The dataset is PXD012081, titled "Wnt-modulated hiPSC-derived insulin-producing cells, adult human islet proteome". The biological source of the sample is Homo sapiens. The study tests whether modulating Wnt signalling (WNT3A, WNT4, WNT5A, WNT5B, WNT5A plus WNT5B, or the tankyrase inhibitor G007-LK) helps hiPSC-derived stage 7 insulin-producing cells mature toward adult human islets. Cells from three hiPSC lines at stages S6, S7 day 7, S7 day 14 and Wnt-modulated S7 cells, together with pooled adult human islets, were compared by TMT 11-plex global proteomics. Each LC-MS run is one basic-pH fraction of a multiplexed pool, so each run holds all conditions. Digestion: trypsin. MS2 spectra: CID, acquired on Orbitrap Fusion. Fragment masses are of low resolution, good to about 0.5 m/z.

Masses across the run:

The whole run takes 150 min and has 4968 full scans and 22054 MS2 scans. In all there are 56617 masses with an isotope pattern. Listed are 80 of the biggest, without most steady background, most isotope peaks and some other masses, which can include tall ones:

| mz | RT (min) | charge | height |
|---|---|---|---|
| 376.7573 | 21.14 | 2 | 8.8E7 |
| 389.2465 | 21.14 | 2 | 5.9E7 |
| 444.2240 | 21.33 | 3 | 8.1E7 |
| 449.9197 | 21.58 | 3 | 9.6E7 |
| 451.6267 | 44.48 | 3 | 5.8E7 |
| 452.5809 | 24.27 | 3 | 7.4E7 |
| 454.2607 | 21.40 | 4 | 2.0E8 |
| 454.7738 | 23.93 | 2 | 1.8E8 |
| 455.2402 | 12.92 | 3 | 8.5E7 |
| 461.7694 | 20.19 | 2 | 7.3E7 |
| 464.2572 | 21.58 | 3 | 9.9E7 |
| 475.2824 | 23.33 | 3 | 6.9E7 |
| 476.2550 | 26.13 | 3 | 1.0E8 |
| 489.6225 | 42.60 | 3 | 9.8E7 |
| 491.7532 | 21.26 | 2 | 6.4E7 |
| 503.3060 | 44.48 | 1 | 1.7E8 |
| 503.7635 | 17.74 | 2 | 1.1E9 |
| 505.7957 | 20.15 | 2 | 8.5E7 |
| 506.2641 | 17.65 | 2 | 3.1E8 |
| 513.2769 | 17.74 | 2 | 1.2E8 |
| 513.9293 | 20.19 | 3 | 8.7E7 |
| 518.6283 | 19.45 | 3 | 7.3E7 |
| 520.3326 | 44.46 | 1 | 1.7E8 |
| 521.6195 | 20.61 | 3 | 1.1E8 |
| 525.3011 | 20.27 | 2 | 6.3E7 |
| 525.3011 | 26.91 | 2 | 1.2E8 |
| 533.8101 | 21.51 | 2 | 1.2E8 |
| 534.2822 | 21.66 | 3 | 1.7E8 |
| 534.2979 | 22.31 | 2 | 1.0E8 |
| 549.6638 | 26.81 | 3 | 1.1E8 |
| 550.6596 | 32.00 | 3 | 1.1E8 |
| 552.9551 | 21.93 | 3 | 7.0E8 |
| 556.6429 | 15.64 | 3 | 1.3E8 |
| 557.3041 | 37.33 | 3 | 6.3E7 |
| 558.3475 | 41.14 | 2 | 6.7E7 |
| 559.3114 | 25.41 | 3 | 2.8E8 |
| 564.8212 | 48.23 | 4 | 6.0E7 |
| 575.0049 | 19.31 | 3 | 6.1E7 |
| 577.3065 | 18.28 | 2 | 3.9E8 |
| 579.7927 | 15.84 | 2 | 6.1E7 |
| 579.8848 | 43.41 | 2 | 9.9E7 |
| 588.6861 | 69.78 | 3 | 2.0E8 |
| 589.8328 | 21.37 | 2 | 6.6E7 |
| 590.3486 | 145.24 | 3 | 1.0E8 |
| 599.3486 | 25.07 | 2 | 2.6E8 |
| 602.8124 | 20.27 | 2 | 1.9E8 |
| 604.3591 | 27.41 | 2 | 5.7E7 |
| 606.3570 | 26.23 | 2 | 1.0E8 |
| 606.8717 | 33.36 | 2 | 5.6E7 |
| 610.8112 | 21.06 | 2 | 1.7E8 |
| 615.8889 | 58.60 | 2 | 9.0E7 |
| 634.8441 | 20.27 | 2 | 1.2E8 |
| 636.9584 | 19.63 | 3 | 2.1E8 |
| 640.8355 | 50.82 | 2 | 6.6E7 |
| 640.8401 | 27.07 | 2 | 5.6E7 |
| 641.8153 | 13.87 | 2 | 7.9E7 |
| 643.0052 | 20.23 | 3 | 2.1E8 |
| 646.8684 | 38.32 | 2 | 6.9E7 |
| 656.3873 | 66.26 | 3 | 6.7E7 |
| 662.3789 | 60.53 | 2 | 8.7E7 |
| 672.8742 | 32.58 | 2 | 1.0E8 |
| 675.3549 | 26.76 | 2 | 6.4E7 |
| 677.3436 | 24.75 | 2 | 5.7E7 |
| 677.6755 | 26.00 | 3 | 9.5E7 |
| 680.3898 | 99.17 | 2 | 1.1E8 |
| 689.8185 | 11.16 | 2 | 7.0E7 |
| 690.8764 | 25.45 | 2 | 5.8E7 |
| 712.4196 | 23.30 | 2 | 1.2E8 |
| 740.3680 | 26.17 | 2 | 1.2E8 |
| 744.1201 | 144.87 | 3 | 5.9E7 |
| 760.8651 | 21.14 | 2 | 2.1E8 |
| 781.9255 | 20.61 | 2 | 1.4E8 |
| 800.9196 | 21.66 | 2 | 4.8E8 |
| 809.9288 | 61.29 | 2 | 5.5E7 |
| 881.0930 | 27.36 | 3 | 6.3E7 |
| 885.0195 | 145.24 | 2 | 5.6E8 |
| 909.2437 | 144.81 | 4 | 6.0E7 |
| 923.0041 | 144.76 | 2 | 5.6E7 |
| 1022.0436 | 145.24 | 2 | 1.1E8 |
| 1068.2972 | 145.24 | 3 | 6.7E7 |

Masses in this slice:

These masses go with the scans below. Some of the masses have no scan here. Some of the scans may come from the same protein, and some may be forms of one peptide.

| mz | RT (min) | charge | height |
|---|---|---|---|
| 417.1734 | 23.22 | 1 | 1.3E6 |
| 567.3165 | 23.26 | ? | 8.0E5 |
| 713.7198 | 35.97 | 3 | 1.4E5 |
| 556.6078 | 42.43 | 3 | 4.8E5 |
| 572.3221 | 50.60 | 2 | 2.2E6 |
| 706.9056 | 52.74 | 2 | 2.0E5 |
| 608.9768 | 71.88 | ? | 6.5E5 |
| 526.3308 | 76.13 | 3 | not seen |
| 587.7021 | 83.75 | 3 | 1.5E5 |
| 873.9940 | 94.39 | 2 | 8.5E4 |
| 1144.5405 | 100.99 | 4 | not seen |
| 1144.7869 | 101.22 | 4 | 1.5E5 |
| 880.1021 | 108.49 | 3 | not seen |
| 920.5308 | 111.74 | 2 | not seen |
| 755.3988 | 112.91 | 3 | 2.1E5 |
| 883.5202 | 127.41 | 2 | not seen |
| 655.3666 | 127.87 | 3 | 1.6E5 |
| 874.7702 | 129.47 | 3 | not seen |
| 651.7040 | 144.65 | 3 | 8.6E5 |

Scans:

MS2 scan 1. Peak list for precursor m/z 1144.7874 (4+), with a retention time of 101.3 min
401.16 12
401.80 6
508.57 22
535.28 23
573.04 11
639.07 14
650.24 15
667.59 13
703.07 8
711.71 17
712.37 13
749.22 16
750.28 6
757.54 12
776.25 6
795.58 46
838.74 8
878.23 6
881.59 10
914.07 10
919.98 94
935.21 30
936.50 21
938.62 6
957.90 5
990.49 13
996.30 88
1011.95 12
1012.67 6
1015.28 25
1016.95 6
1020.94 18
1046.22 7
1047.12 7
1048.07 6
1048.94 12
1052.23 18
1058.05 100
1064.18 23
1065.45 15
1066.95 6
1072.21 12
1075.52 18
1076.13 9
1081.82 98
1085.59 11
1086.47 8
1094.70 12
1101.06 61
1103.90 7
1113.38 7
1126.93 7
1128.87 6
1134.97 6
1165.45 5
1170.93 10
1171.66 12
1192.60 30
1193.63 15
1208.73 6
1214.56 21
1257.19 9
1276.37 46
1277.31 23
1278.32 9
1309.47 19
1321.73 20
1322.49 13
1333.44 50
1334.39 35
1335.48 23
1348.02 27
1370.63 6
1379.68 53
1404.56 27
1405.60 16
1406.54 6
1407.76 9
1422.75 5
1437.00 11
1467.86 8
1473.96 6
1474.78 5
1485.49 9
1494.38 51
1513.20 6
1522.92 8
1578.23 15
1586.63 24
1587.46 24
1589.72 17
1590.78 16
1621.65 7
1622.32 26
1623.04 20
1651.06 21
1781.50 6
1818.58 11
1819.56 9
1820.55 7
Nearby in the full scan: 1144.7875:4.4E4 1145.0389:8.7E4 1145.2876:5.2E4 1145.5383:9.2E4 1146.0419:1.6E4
Proposed sequence: (tmt)-K(tmt)VDVDEYDENK(tmt)FVDEEDGGDGQAGPDEGEVDSC(cam)LR isolated at M+1, probability 0.85
Source protein: Actin-related protein 2/3 complex subunit 5 (ARPC5, O15511)
Peak identities: 535.28 y4+, 650.24 y5+, 749.22 y6+, 878.23 y7+, 935.21 y8+, 1064.18 y9+, 1276.37 y11+, 1333.44 y12+, 1589.72 y15+, 881.59 y17++, 1818.58 y18+, 401.16 b3++, 1422.75 b8+, 711.71 b8++, 776.25 b9++, 1011.95 b11++, 1085.59 b12++, 1134.97 b13++, 1192.60 b14++, 1257.19 b15++, 1321.73 b16++, 1379.68 b17++, 919.98 b17+++, 1407.76 b18++, 996.30 b20+++, 1586.63 b22++, 1058.05 b22+++, 1621.65 b23++, 1081.82 b23+++, 1309.47 b30+++, 795.58 y15++ or b14+++, 1015.28 b5+ or b21+++, 1404.56 y13+ or b8-H2O+, 750.28 y6+ isotope, 1277.31 y11+ isotope, 1334.39 y12+ isotope, 1590.78 y15+ isotope, 1819.56 y18+ isotope

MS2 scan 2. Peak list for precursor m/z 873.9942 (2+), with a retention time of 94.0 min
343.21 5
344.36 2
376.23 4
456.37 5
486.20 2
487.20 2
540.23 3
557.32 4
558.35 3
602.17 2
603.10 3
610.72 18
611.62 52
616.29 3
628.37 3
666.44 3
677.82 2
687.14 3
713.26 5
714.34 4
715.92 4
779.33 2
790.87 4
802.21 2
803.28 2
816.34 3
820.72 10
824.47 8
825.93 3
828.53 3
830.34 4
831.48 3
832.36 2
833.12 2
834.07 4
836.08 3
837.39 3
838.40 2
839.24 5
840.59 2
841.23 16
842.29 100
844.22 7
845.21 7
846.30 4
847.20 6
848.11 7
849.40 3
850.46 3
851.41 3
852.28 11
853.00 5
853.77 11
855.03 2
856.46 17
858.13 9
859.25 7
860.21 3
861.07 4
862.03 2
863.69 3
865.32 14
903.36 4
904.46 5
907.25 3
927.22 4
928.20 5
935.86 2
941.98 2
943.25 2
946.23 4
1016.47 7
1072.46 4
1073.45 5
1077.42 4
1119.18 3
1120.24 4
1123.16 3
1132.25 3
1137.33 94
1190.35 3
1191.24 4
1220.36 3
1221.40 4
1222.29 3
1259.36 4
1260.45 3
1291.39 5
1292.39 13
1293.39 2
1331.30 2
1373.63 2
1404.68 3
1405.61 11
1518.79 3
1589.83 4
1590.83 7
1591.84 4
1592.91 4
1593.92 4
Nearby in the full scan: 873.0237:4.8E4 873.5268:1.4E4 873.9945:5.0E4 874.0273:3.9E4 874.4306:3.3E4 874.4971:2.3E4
Proposed sequence: (tmt)-LITASETGEQLISR, probability 0.90
Source protein: Tetratricopeptide repeat protein 28 (TTC28, Q96AY4)
Peak identities: 616.29 y5+, 1404.68 y13+, 343.21 b1+, 456.37 b2+, 557.32 b3+, 628.37 b4+, 865.32 precursor-H2O++

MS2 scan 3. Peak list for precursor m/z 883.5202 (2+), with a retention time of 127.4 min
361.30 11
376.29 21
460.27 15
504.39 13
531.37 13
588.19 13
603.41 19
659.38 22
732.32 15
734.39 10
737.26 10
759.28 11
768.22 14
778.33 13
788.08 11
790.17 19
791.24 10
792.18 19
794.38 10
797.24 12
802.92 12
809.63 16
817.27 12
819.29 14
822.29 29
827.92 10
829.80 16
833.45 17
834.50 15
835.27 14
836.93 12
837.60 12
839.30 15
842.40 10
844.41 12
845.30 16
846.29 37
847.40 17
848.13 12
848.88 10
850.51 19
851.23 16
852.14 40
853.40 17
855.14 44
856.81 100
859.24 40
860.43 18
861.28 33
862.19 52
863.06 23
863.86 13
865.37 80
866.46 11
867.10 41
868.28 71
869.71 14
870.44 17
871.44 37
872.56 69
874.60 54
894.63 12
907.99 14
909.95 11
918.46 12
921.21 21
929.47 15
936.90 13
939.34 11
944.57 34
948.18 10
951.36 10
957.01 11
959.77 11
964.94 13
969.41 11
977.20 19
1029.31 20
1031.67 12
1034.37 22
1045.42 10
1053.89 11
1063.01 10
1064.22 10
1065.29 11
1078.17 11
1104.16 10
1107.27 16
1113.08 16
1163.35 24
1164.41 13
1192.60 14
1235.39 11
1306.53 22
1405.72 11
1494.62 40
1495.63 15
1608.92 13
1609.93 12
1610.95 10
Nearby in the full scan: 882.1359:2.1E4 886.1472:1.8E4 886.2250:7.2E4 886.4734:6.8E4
Proposed sequence: (tmt)-MVAQYVLEVQK(tmt), probability 0.99
Source protein: Unhealthy ribosome biogenesis protein 2 homolog (URB2, Q14146)
Peak identities: 376.29 y1+, 603.41 y3+, 732.32 y4+, 845.30 y5+, 944.57 y6+, 1235.39 y8+, 1306.53 y9+, 1405.72 y10+, 460.27 b2+, 659.38 b4+, 822.29 b5+, 921.21 b6+, 1034.37 b7+, 1163.35 b8+, 874.60 precursor-H2O++, 1164.41 b8+ isotope

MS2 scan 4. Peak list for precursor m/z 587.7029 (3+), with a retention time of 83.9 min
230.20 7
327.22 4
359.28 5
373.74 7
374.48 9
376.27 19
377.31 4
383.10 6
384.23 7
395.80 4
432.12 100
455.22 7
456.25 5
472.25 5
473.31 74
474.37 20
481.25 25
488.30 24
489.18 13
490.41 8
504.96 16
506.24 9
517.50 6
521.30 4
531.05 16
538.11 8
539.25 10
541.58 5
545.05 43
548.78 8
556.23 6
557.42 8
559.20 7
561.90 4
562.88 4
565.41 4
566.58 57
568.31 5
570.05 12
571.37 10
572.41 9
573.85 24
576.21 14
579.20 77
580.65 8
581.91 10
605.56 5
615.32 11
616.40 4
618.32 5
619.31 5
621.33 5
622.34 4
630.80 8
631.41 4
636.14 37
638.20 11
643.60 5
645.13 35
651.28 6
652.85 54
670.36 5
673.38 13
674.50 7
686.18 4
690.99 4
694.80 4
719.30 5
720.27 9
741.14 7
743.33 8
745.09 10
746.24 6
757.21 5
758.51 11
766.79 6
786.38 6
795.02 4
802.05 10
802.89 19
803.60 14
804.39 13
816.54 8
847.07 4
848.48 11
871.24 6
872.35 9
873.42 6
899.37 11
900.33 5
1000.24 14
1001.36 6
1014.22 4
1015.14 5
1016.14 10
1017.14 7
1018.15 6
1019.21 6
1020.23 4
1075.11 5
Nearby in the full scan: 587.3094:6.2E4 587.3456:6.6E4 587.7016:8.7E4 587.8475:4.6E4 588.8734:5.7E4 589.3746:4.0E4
Proposed sequence: (tmt)-K(tmt)C(cam)DLISIPK(tmt), probability 0.55
Source protein: Coronin-1C (CORO1C, Q9ULV4), if the peptide is right
Peak identities: 376.27 y1+, 473.31 y2+, 673.38 y4+, 786.38 y5+, 374.48 b2++, 432.12 b3++, 488.30 b4++, 545.05 b5++, 645.13 b7++, 636.14 b7-H2O++, 581.91 precursor-H2O+++, 377.31 y1+ isotope, 474.37 y2+ isotope, 674.50 y4+ isotope

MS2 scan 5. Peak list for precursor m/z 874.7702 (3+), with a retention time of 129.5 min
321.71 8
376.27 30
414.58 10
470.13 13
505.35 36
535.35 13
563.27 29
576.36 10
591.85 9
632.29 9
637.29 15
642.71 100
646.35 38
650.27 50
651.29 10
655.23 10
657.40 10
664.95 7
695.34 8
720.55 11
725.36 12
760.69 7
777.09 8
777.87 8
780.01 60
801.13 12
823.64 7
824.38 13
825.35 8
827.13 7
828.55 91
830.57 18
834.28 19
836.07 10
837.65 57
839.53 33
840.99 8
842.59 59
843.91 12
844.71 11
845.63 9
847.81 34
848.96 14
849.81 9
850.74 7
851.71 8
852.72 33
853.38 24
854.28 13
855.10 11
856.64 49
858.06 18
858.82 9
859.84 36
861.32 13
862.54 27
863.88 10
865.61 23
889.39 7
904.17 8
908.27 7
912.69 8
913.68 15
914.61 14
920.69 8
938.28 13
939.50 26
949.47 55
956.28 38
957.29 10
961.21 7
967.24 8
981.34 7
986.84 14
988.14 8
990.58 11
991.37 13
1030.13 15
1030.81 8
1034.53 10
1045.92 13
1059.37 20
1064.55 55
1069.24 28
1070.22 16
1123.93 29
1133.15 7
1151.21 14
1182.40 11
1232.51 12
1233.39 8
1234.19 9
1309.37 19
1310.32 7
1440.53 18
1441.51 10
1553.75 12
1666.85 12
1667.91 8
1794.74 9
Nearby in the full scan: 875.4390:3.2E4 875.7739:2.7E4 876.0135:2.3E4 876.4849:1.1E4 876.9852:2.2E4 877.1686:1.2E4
Proposed sequence: (tmt)-GFESPSDN(deam)SSAMLLQWHEK(tmt), probability 0.99
Source protein: Actin-related protein 2/3 complex subunit 5 (ARPC5, O15511)
Peak identities: 376.27 y1+, 505.35 y2+, 642.71 y3+, 321.71 y3++, 828.55 y4+, 956.28 y5+, 591.85 y7++, 657.40 y8++, 780.01 y11++, 837.65 y12++, 1030.81 y16++, 563.27 b3+, 650.27 b4+, 949.47 b7+, 1064.55 b8+, 576.36 b9++, 655.23 b11++, 1440.53 b12+, 1553.75 b13+, 1666.85 b14+, 1794.74 b15+, 991.37 b16++, 1059.37 b17++, 1123.93 b18++, 939.50 y5-NH3+, 632.29 b4-H2O+, 646.35 b11-H2O++, 535.35 a3+ or y6++, 834.28 b6+ or b14++, 651.29 b4+ isotope, 957.29 y5+ isotope, 1441.51 b12+ isotope, 1667.91 b14+ isotope

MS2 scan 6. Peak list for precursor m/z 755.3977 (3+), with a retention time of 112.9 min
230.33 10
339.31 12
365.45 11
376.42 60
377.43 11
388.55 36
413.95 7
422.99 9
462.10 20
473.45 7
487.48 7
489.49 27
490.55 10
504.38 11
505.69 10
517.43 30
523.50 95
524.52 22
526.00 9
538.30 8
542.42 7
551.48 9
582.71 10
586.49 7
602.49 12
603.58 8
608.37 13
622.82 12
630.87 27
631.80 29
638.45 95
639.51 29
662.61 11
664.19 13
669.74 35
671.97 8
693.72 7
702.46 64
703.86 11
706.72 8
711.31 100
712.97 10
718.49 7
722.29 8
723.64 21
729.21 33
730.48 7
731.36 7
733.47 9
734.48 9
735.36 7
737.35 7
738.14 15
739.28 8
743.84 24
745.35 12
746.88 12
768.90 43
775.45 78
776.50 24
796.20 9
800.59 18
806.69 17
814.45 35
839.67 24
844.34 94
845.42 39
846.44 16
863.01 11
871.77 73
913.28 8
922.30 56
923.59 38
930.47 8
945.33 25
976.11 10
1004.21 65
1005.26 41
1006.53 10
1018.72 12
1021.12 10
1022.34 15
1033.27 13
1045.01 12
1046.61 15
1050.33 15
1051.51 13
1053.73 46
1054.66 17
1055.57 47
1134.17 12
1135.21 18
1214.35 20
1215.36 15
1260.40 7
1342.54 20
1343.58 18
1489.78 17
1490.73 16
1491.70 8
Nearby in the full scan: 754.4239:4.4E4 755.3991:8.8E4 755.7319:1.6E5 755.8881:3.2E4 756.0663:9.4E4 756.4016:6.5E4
Proposed sequence: (ac)-SELK(tmt)DC(cam)PLQFHDFK(tmt), probability 0.99
Source protein: Transcriptional adapter 3 (TADA3, O75528)
Peak identities: 376.42 y1+, 523.50 y2+, 638.45 y3+, 775.45 y4+, 922.30 y5+, 1050.33 y6+, 526.00 y6++, 582.71 y7++, 630.87 y8++, 631.80 y11+++, 669.74 y12+++, 729.21 b4+, 365.45 b4++, 844.34 b5+, 422.99 b5++, 551.48 b7++, 1342.54 b9+, 671.97 b9++, 1489.78 b10+, 745.35 b10++, 871.77 b12++, 945.33 b13++, 542.42 b7-H2O++, 388.55 y7+++ or y4++, 711.31 y9++ or b4-H2O+, 377.43 y1+ isotope, 524.52 y2+ isotope, 639.51 y3+ isotope, 776.50 y4+ isotope, 845.42 b5+ isotope, 1051.51 y6+ isotope, 1343.58 b9+ isotope, 1490.73 b10+ isotope

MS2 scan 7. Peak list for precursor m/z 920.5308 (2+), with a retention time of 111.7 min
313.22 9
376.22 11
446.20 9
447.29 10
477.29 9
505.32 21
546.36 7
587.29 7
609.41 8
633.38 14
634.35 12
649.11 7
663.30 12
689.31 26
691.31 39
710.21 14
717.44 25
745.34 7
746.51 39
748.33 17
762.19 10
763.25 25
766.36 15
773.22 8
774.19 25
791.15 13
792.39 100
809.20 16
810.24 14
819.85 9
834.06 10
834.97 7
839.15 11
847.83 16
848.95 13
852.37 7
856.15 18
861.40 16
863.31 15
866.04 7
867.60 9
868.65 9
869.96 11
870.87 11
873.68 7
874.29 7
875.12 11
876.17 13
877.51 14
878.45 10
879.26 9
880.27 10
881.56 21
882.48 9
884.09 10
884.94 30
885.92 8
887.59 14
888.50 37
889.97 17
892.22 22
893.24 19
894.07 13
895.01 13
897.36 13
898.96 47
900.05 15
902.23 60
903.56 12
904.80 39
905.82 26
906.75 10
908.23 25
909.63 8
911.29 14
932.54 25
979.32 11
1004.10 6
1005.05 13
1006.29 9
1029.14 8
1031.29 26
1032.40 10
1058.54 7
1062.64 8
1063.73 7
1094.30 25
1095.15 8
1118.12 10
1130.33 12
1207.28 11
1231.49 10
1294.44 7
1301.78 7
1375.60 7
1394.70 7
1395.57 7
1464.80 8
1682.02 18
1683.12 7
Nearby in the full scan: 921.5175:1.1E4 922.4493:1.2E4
Proposed sequence: (tmt)-SEYTVVADISVAK(tmt), probability 0.99
Source protein: Alcohol dehydrogenase class-3 (ADH5, P11766)
Peak identities: 376.22 y1+, 447.29 y2+, 546.36 y3+, 633.38 y4+, 746.51 y5+, 861.40 y6+, 1031.29 y8+, 1130.33 y9+, 1231.49 y10+, 1394.70 y11+, 762.19 y12++, 446.20 b2+, 710.21 b4+, 809.20 b5+, 908.23 b6+, 979.32 b7+, 1094.30 b8+, 1207.28 b9+, 1294.44 b10+, 1464.80 b12+, 791.15 b5-H2O+, 1375.60 b11-H2O+, 911.29 precursor-H2O++, 1032.40 y8+ isotope, 1095.15 b8+ isotope, 1395.57 y11+ isotope

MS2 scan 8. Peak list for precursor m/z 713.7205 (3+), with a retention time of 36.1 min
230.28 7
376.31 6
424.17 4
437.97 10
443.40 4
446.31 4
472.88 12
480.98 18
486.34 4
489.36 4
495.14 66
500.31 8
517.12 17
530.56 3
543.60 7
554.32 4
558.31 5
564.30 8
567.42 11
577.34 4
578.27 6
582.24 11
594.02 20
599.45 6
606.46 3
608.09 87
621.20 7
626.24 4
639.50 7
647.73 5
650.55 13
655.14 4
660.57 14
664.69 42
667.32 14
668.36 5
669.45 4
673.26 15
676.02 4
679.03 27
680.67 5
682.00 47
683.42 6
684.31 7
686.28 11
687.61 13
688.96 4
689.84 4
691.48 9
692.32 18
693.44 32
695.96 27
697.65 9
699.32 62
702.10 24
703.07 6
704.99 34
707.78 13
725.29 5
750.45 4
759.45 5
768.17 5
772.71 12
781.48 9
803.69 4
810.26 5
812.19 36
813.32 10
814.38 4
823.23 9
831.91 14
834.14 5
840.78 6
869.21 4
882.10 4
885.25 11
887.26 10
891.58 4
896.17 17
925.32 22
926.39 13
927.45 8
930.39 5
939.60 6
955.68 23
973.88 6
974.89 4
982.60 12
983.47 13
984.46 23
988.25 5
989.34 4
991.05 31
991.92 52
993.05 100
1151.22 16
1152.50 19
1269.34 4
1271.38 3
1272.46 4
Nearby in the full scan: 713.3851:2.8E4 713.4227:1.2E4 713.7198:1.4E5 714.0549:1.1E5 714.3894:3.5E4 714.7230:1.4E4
Proposed sequence: (tmt)-GTEK(tmt)NPEISFTQSSR, probability 0.99
Source protein: Histone-lysine N-methyltransferase SETD2 (SETD2, Q9BYW2)
Peak identities: 578.27 y5+, 725.29 y6+, 925.32 y8+, 517.12 b3+, 437.97 b4++, 495.14 b5++, 608.09 b7++, 664.69 b8++, 781.48 b10++, 831.91 b11++, 896.17 b12++, 939.60 b13++, 983.47 b14++, 812.19 y7+ or y12++, 926.39 y8+ isotope

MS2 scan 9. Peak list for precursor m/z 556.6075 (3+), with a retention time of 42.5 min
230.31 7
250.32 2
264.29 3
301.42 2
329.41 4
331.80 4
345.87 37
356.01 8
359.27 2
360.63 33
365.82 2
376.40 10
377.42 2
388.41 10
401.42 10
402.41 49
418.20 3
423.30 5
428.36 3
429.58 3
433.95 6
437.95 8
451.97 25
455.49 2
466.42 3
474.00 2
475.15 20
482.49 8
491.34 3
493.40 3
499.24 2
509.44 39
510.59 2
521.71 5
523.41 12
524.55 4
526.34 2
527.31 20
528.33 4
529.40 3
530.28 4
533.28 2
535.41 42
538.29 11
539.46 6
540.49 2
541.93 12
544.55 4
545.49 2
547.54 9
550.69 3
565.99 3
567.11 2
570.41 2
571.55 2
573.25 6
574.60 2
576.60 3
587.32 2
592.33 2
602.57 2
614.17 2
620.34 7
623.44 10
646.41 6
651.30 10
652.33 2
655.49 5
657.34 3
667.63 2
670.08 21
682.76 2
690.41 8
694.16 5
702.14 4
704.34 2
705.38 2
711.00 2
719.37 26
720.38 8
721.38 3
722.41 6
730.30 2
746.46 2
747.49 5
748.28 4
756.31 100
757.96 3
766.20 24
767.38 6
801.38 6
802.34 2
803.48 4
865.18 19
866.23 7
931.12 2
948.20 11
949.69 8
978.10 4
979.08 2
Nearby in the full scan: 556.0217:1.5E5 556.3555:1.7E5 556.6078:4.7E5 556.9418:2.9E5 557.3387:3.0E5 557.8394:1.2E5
Proposed sequence: (tmt)-C(cam)HYLVDLDTM(ox)R, probability 0.99
Source protein: Alpha-1,2-mannosyltransferase ALG9 (ALG9, Q9H6U8)
Peak identities: 423.30 y3+, 538.29 y4+, 651.30 y5+, 766.20 y6+, 865.18 y7+, 527.31 b2+, 690.41 b3+, 345.87 b3++, 803.48 b4+, 402.41 b4++, 451.97 b5++, 509.44 b6++, 623.44 b8++, 499.24 a2+, 528.33 b2+ isotope, 652.33 y5+ isotope, 767.38 y6+ isotope, 866.23 y7+ isotope

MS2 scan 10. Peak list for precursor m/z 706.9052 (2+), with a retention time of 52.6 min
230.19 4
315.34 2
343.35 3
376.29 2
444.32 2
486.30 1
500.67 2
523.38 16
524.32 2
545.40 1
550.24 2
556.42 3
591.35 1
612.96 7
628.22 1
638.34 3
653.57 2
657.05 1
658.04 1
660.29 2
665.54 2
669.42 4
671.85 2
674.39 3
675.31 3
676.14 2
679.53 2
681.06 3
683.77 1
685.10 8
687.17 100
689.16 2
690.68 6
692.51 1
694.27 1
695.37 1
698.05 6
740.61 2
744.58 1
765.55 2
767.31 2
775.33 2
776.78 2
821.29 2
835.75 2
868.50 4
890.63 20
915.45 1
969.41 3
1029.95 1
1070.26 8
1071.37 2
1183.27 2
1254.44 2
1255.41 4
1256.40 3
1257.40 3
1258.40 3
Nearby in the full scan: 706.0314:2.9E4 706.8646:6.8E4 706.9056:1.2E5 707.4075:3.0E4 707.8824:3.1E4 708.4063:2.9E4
Proposed sequence: (tmt)-ITTTEDFK(tmt), probability 0.99
Source protein: Histone-lysine N-methyltransferase SETD2 (SETD2, Q9BYW2)
Peak identities: 376.29 y1+, 523.38 y2+, 638.34 y3+, 868.50 y5+, 969.41 y6+, 343.35 b1+, 775.33 b5+, 890.63 b6+, 698.05 precursor-H2O++, 524.32 y2+ isotope

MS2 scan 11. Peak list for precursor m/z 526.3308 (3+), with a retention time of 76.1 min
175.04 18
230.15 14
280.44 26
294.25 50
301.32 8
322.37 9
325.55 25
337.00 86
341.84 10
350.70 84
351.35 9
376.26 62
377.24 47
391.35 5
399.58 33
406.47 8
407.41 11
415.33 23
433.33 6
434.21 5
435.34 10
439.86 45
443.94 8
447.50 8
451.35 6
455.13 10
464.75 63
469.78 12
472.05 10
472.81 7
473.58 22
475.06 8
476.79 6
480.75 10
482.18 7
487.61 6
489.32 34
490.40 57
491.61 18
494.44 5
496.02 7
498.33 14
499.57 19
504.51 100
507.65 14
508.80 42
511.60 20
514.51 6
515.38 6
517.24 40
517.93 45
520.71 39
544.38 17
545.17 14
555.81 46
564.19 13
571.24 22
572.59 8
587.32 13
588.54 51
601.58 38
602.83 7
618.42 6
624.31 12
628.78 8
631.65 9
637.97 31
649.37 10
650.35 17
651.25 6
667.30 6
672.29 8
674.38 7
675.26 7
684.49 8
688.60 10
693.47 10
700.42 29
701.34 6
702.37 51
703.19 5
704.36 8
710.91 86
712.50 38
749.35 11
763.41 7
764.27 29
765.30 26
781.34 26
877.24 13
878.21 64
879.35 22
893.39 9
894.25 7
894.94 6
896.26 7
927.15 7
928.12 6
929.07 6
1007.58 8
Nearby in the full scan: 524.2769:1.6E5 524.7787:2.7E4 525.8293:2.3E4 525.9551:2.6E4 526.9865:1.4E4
Proposed sequence: unknown

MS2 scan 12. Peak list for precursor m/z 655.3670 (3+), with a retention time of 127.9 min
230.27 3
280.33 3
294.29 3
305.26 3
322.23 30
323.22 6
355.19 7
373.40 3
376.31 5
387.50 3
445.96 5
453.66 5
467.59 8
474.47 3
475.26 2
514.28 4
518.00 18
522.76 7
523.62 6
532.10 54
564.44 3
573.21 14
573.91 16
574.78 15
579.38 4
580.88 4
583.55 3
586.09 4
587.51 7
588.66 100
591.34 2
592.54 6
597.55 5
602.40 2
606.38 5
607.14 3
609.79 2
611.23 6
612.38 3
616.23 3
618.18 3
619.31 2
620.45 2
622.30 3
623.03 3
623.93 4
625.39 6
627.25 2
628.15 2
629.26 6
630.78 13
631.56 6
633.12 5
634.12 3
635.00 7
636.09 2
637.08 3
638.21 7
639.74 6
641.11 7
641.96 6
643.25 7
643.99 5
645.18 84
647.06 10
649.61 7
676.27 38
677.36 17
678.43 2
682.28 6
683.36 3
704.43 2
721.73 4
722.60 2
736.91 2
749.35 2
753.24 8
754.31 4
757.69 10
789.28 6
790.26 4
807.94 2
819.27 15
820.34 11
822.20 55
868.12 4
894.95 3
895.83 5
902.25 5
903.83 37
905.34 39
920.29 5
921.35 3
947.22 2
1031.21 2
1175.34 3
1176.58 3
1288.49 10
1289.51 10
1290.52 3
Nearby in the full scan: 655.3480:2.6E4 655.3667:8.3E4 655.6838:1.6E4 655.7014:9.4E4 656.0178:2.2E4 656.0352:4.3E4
Proposed sequence: (tmt)-K(tmt)WC(cam)ELIPGAEFR, probability 0.99
Source protein: Translation initiation factor eIF2 assembly protein (CDC123, O75794)
Peak identities: 322.23 y2+, 579.38 y5+, 676.27 y6+, 789.28 y7+, 532.10 b4++, 588.66 b5++, 1288.49 b6+, 645.18 b6++, 757.69 b9++, 822.20 b10++, 905.34 a3+, 677.36 y6+ isotope, 1289.51 b6+ isotope

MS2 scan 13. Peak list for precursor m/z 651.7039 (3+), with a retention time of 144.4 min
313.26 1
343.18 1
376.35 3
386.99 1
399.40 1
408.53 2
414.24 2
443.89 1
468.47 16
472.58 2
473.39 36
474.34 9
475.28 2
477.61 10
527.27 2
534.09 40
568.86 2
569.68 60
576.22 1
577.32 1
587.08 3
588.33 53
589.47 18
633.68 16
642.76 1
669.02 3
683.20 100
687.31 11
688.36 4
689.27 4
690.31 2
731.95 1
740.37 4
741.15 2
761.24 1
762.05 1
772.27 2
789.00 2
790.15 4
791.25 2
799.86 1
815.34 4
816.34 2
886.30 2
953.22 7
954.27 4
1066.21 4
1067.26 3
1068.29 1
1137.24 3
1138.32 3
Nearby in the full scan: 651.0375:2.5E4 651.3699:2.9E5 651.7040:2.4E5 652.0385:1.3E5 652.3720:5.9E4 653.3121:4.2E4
Proposed sequence: (tmt)-SC(cam)VITYLAQVDPK(tmt) isolated at M+1, probability 0.90
Source protein: START domain-containing protein 10 (STARD10, Q9Y365)
Peak identities: 376.35 y1+, 473.39 y2+, 588.33 y3+, 687.31 y4+, 815.34 y5+, 886.30 y6+, 790.15 b5+, 953.22 b6+, 477.61 b6++, 534.09 b7++, 569.68 b8++, 633.68 b9++, 683.20 b10++, 740.37 b11++, 468.47 b6-H2O++, 474.34 y2+ isotope, 589.47 y3+ isotope, 688.36 y4+ isotope, 791.25 b5+ isotope, 816.34 y5+ isotope, 954.27 b6+ isotope

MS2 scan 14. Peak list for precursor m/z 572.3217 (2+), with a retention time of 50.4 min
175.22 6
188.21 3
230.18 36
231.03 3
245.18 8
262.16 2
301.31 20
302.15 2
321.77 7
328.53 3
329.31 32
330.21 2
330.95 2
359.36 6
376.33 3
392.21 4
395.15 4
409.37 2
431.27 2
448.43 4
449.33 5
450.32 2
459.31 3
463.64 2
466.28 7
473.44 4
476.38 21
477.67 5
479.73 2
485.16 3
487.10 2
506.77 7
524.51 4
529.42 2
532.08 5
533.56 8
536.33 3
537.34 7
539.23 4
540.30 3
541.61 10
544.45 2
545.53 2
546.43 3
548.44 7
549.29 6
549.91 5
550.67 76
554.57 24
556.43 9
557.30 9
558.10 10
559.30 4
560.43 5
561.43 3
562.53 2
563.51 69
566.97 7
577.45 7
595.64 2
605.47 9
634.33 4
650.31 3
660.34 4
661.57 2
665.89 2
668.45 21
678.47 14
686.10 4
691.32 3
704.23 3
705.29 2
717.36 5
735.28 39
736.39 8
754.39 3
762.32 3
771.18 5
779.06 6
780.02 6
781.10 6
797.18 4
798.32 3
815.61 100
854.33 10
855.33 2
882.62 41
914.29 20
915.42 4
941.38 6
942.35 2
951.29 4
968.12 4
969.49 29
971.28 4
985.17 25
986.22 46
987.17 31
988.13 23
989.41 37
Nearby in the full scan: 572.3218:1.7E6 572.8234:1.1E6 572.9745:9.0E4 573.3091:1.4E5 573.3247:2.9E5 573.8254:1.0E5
Proposed sequence: (tmt)-VFTTGFSR, probability 0.99
Source protein: Coronin-1C (CORO1C, Q9ULV4) (or a close relative)
Peak identities: 175.22 y1+, 262.16 y2+, 409.37 y3+, 466.28 y4+, 668.45 y6+, 815.61 y7+, 329.31 b1+, 476.38 b2+, 577.45 b3+, 678.47 b4+, 735.28 b5+, 882.62 b6+, 969.49 b7+, 245.18 y2-NH3+, 392.21 y3-NH3+, 301.31 a1+, 563.51 precursor-H2O++, 736.39 b5+ isotope

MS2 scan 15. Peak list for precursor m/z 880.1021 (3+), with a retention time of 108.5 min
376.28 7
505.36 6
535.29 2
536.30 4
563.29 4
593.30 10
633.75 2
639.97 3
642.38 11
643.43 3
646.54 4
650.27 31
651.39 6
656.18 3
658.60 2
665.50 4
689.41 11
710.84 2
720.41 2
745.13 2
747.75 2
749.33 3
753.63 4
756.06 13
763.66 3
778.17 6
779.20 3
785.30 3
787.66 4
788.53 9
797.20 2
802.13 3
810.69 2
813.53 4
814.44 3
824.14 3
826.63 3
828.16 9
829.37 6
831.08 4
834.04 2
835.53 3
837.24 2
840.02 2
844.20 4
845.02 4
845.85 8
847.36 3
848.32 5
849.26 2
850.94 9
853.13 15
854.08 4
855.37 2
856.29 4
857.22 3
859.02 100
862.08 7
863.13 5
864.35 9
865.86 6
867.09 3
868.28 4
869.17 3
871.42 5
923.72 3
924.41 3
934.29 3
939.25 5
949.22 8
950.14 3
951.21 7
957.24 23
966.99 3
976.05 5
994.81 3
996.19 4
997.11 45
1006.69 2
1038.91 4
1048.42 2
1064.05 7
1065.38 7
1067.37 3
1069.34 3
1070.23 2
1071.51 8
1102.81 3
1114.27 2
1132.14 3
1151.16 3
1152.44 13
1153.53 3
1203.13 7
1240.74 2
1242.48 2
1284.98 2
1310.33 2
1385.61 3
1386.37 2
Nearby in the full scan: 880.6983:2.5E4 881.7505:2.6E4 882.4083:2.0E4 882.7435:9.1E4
Compared with scan 5, the neutral mass is about 16.00 Da heavier. Shared peaks include that scan's b3+, b4+, b7+, y1+, y3+ and y4+. Shifted by that mass, divided by the ion's charge: scan 5's y12++ to 845.85.
Proposed sequence: (tmt)-GFESPSDN(deam)SSAM(ox)LLQWHEK(tmt), probability 0.75
Source protein: Actin-related protein 2/3 complex subunit 5 (ARPC5, O15511), if the peptide is right
Peak identities: 376.28 y1+, 642.38 y3+, 828.16 y4+, 845.85 y12++, 563.29 b3+, 650.27 b4+, 949.22 b7+, 643.43 y3+ isotope, 651.39 b4+ isotope, 950.14 b7+ isotope

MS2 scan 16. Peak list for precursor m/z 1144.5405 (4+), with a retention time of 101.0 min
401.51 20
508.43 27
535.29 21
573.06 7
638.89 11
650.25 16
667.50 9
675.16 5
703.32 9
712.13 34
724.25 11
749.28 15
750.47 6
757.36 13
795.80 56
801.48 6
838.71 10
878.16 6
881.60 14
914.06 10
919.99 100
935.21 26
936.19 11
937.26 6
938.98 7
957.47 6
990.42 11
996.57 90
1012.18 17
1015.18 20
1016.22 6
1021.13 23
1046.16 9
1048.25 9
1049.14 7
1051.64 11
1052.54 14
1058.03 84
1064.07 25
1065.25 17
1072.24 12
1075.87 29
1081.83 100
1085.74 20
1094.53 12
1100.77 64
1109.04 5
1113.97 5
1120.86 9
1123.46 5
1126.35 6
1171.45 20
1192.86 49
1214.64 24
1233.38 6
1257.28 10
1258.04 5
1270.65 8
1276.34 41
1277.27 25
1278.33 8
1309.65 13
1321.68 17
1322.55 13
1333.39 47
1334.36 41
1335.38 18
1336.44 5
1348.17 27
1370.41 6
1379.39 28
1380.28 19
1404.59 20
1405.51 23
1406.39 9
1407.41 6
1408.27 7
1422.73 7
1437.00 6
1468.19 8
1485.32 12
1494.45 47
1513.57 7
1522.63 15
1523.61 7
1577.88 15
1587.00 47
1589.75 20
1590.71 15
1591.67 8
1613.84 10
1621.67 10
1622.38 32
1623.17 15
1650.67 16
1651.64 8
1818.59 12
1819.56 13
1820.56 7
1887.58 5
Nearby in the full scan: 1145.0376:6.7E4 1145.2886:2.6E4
Proposed sequence: (tmt)-K(tmt)VDVDEYDENK(tmt)FVDEEDGGDGQAGPDEGEVDSC(cam)LR, probability 0.99
Source protein: Actin-related protein 2/3 complex subunit 5 (ARPC5, O15511)
Peak identities: 650.25 y5+, 749.28 y6+, 878.16 y7+, 935.21 y8+, 1276.34 y11+, 638.89 y11++, 1333.39 y12+, 1818.59 y18+, 1887.58 y32++, 801.48 b3+, 508.43 b5++, 1422.73 b8+, 712.13 b8++, 1012.18 b11++, 1192.86 b14++, 1257.28 b15++, 1321.68 b16++, 1379.39 b17++, 919.99 b17+++, 1522.63 b21++, 1015.18 b21+++, 1058.03 b22+++, 1621.67 b23++, 1081.83 b23+++, 1650.67 b24++, 1100.77 b24+++, 1404.59 b8-H2O+, 1405.51 b8-NH3+, 750.47 y6+ isotope, 936.19 y8+ isotope, 1277.27 y11+ isotope, 1334.36 y12+ isotope, 1406.39 b8-NH3+ isotope, 1819.56 y18+ isotope

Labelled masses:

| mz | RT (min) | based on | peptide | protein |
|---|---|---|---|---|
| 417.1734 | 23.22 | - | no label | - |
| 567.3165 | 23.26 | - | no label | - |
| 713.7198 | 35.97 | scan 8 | (tmt)-GTEK(tmt)NPEISFTQSSR | SETD2 |
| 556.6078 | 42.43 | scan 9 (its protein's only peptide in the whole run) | (tmt)-C(cam)HYLVDLDTM(ox)R | ALG9 (rests on one peptide) |
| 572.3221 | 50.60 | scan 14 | (tmt)-VFTTGFSR | CORO1C (or a close relative) |
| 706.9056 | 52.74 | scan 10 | (tmt)-ITTTEDFK(tmt) | SETD2 |
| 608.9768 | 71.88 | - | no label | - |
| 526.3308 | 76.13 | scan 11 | no label | - |
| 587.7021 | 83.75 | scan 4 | (tmt)-K(tmt)C(cam)DLISIPK(tmt) (uncertain) | CORO1C, if the peptide is right |
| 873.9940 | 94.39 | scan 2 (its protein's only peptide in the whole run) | (tmt)-LITASETGEQLISR | TTC28 (rests on one peptide) |
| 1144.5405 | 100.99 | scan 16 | (tmt)-K(tmt)VDVDEYDENK(tmt)FVDEEDGGDGQAGPDEGEVDSC(cam)LR | ARPC5 |
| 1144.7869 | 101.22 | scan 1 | (tmt)-K(tmt)VDVDEYDENK(tmt)FVDEEDGGDGQAGPDEGEVDSC(cam)LR isolated at M+1 | ARPC5 |
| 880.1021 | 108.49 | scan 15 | (tmt)-GFESPSDN(deam)SSAM(ox)LLQWHEK(tmt) (uncertain) | ARPC5, if the peptide is right |
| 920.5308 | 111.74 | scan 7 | (tmt)-SEYTVVADISVAK(tmt) | ADH5 |
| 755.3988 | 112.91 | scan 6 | (ac)-SELK(tmt)DC(cam)PLQFHDFK(tmt) | TADA3 |
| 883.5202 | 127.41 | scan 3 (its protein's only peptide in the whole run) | (tmt)-MVAQYVLEVQK(tmt) | URB2 (rests on one peptide) |
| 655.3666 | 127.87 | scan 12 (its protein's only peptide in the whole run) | (tmt)-K(tmt)WC(cam)ELIPGAEFR | CDC123 (rests on one peptide) |
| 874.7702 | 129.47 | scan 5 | (tmt)-GFESPSDN(deam)SSAMLLQWHEK(tmt) | ARPC5 |
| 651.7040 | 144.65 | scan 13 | (tmt)-SC(cam)VITYLAQVDPK(tmt) isolated at M+1 | STARD10 |

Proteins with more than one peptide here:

- Scans 1, 5 and 16: 2 peptides of Actin-related protein 2/3 complex subunit 5 (ARPC5, O15511). These scans cover residues 13-47 and 113-131 of its 151 residues. Scan 15 may belong here too.
- Scans 8 and 10: 2 peptides of Histone-lysine N-methyltransferase SETD2 (SETD2, Q9BYW2). These scans cover residues 1136-1150 and 2499-2506 of its 2564 residues.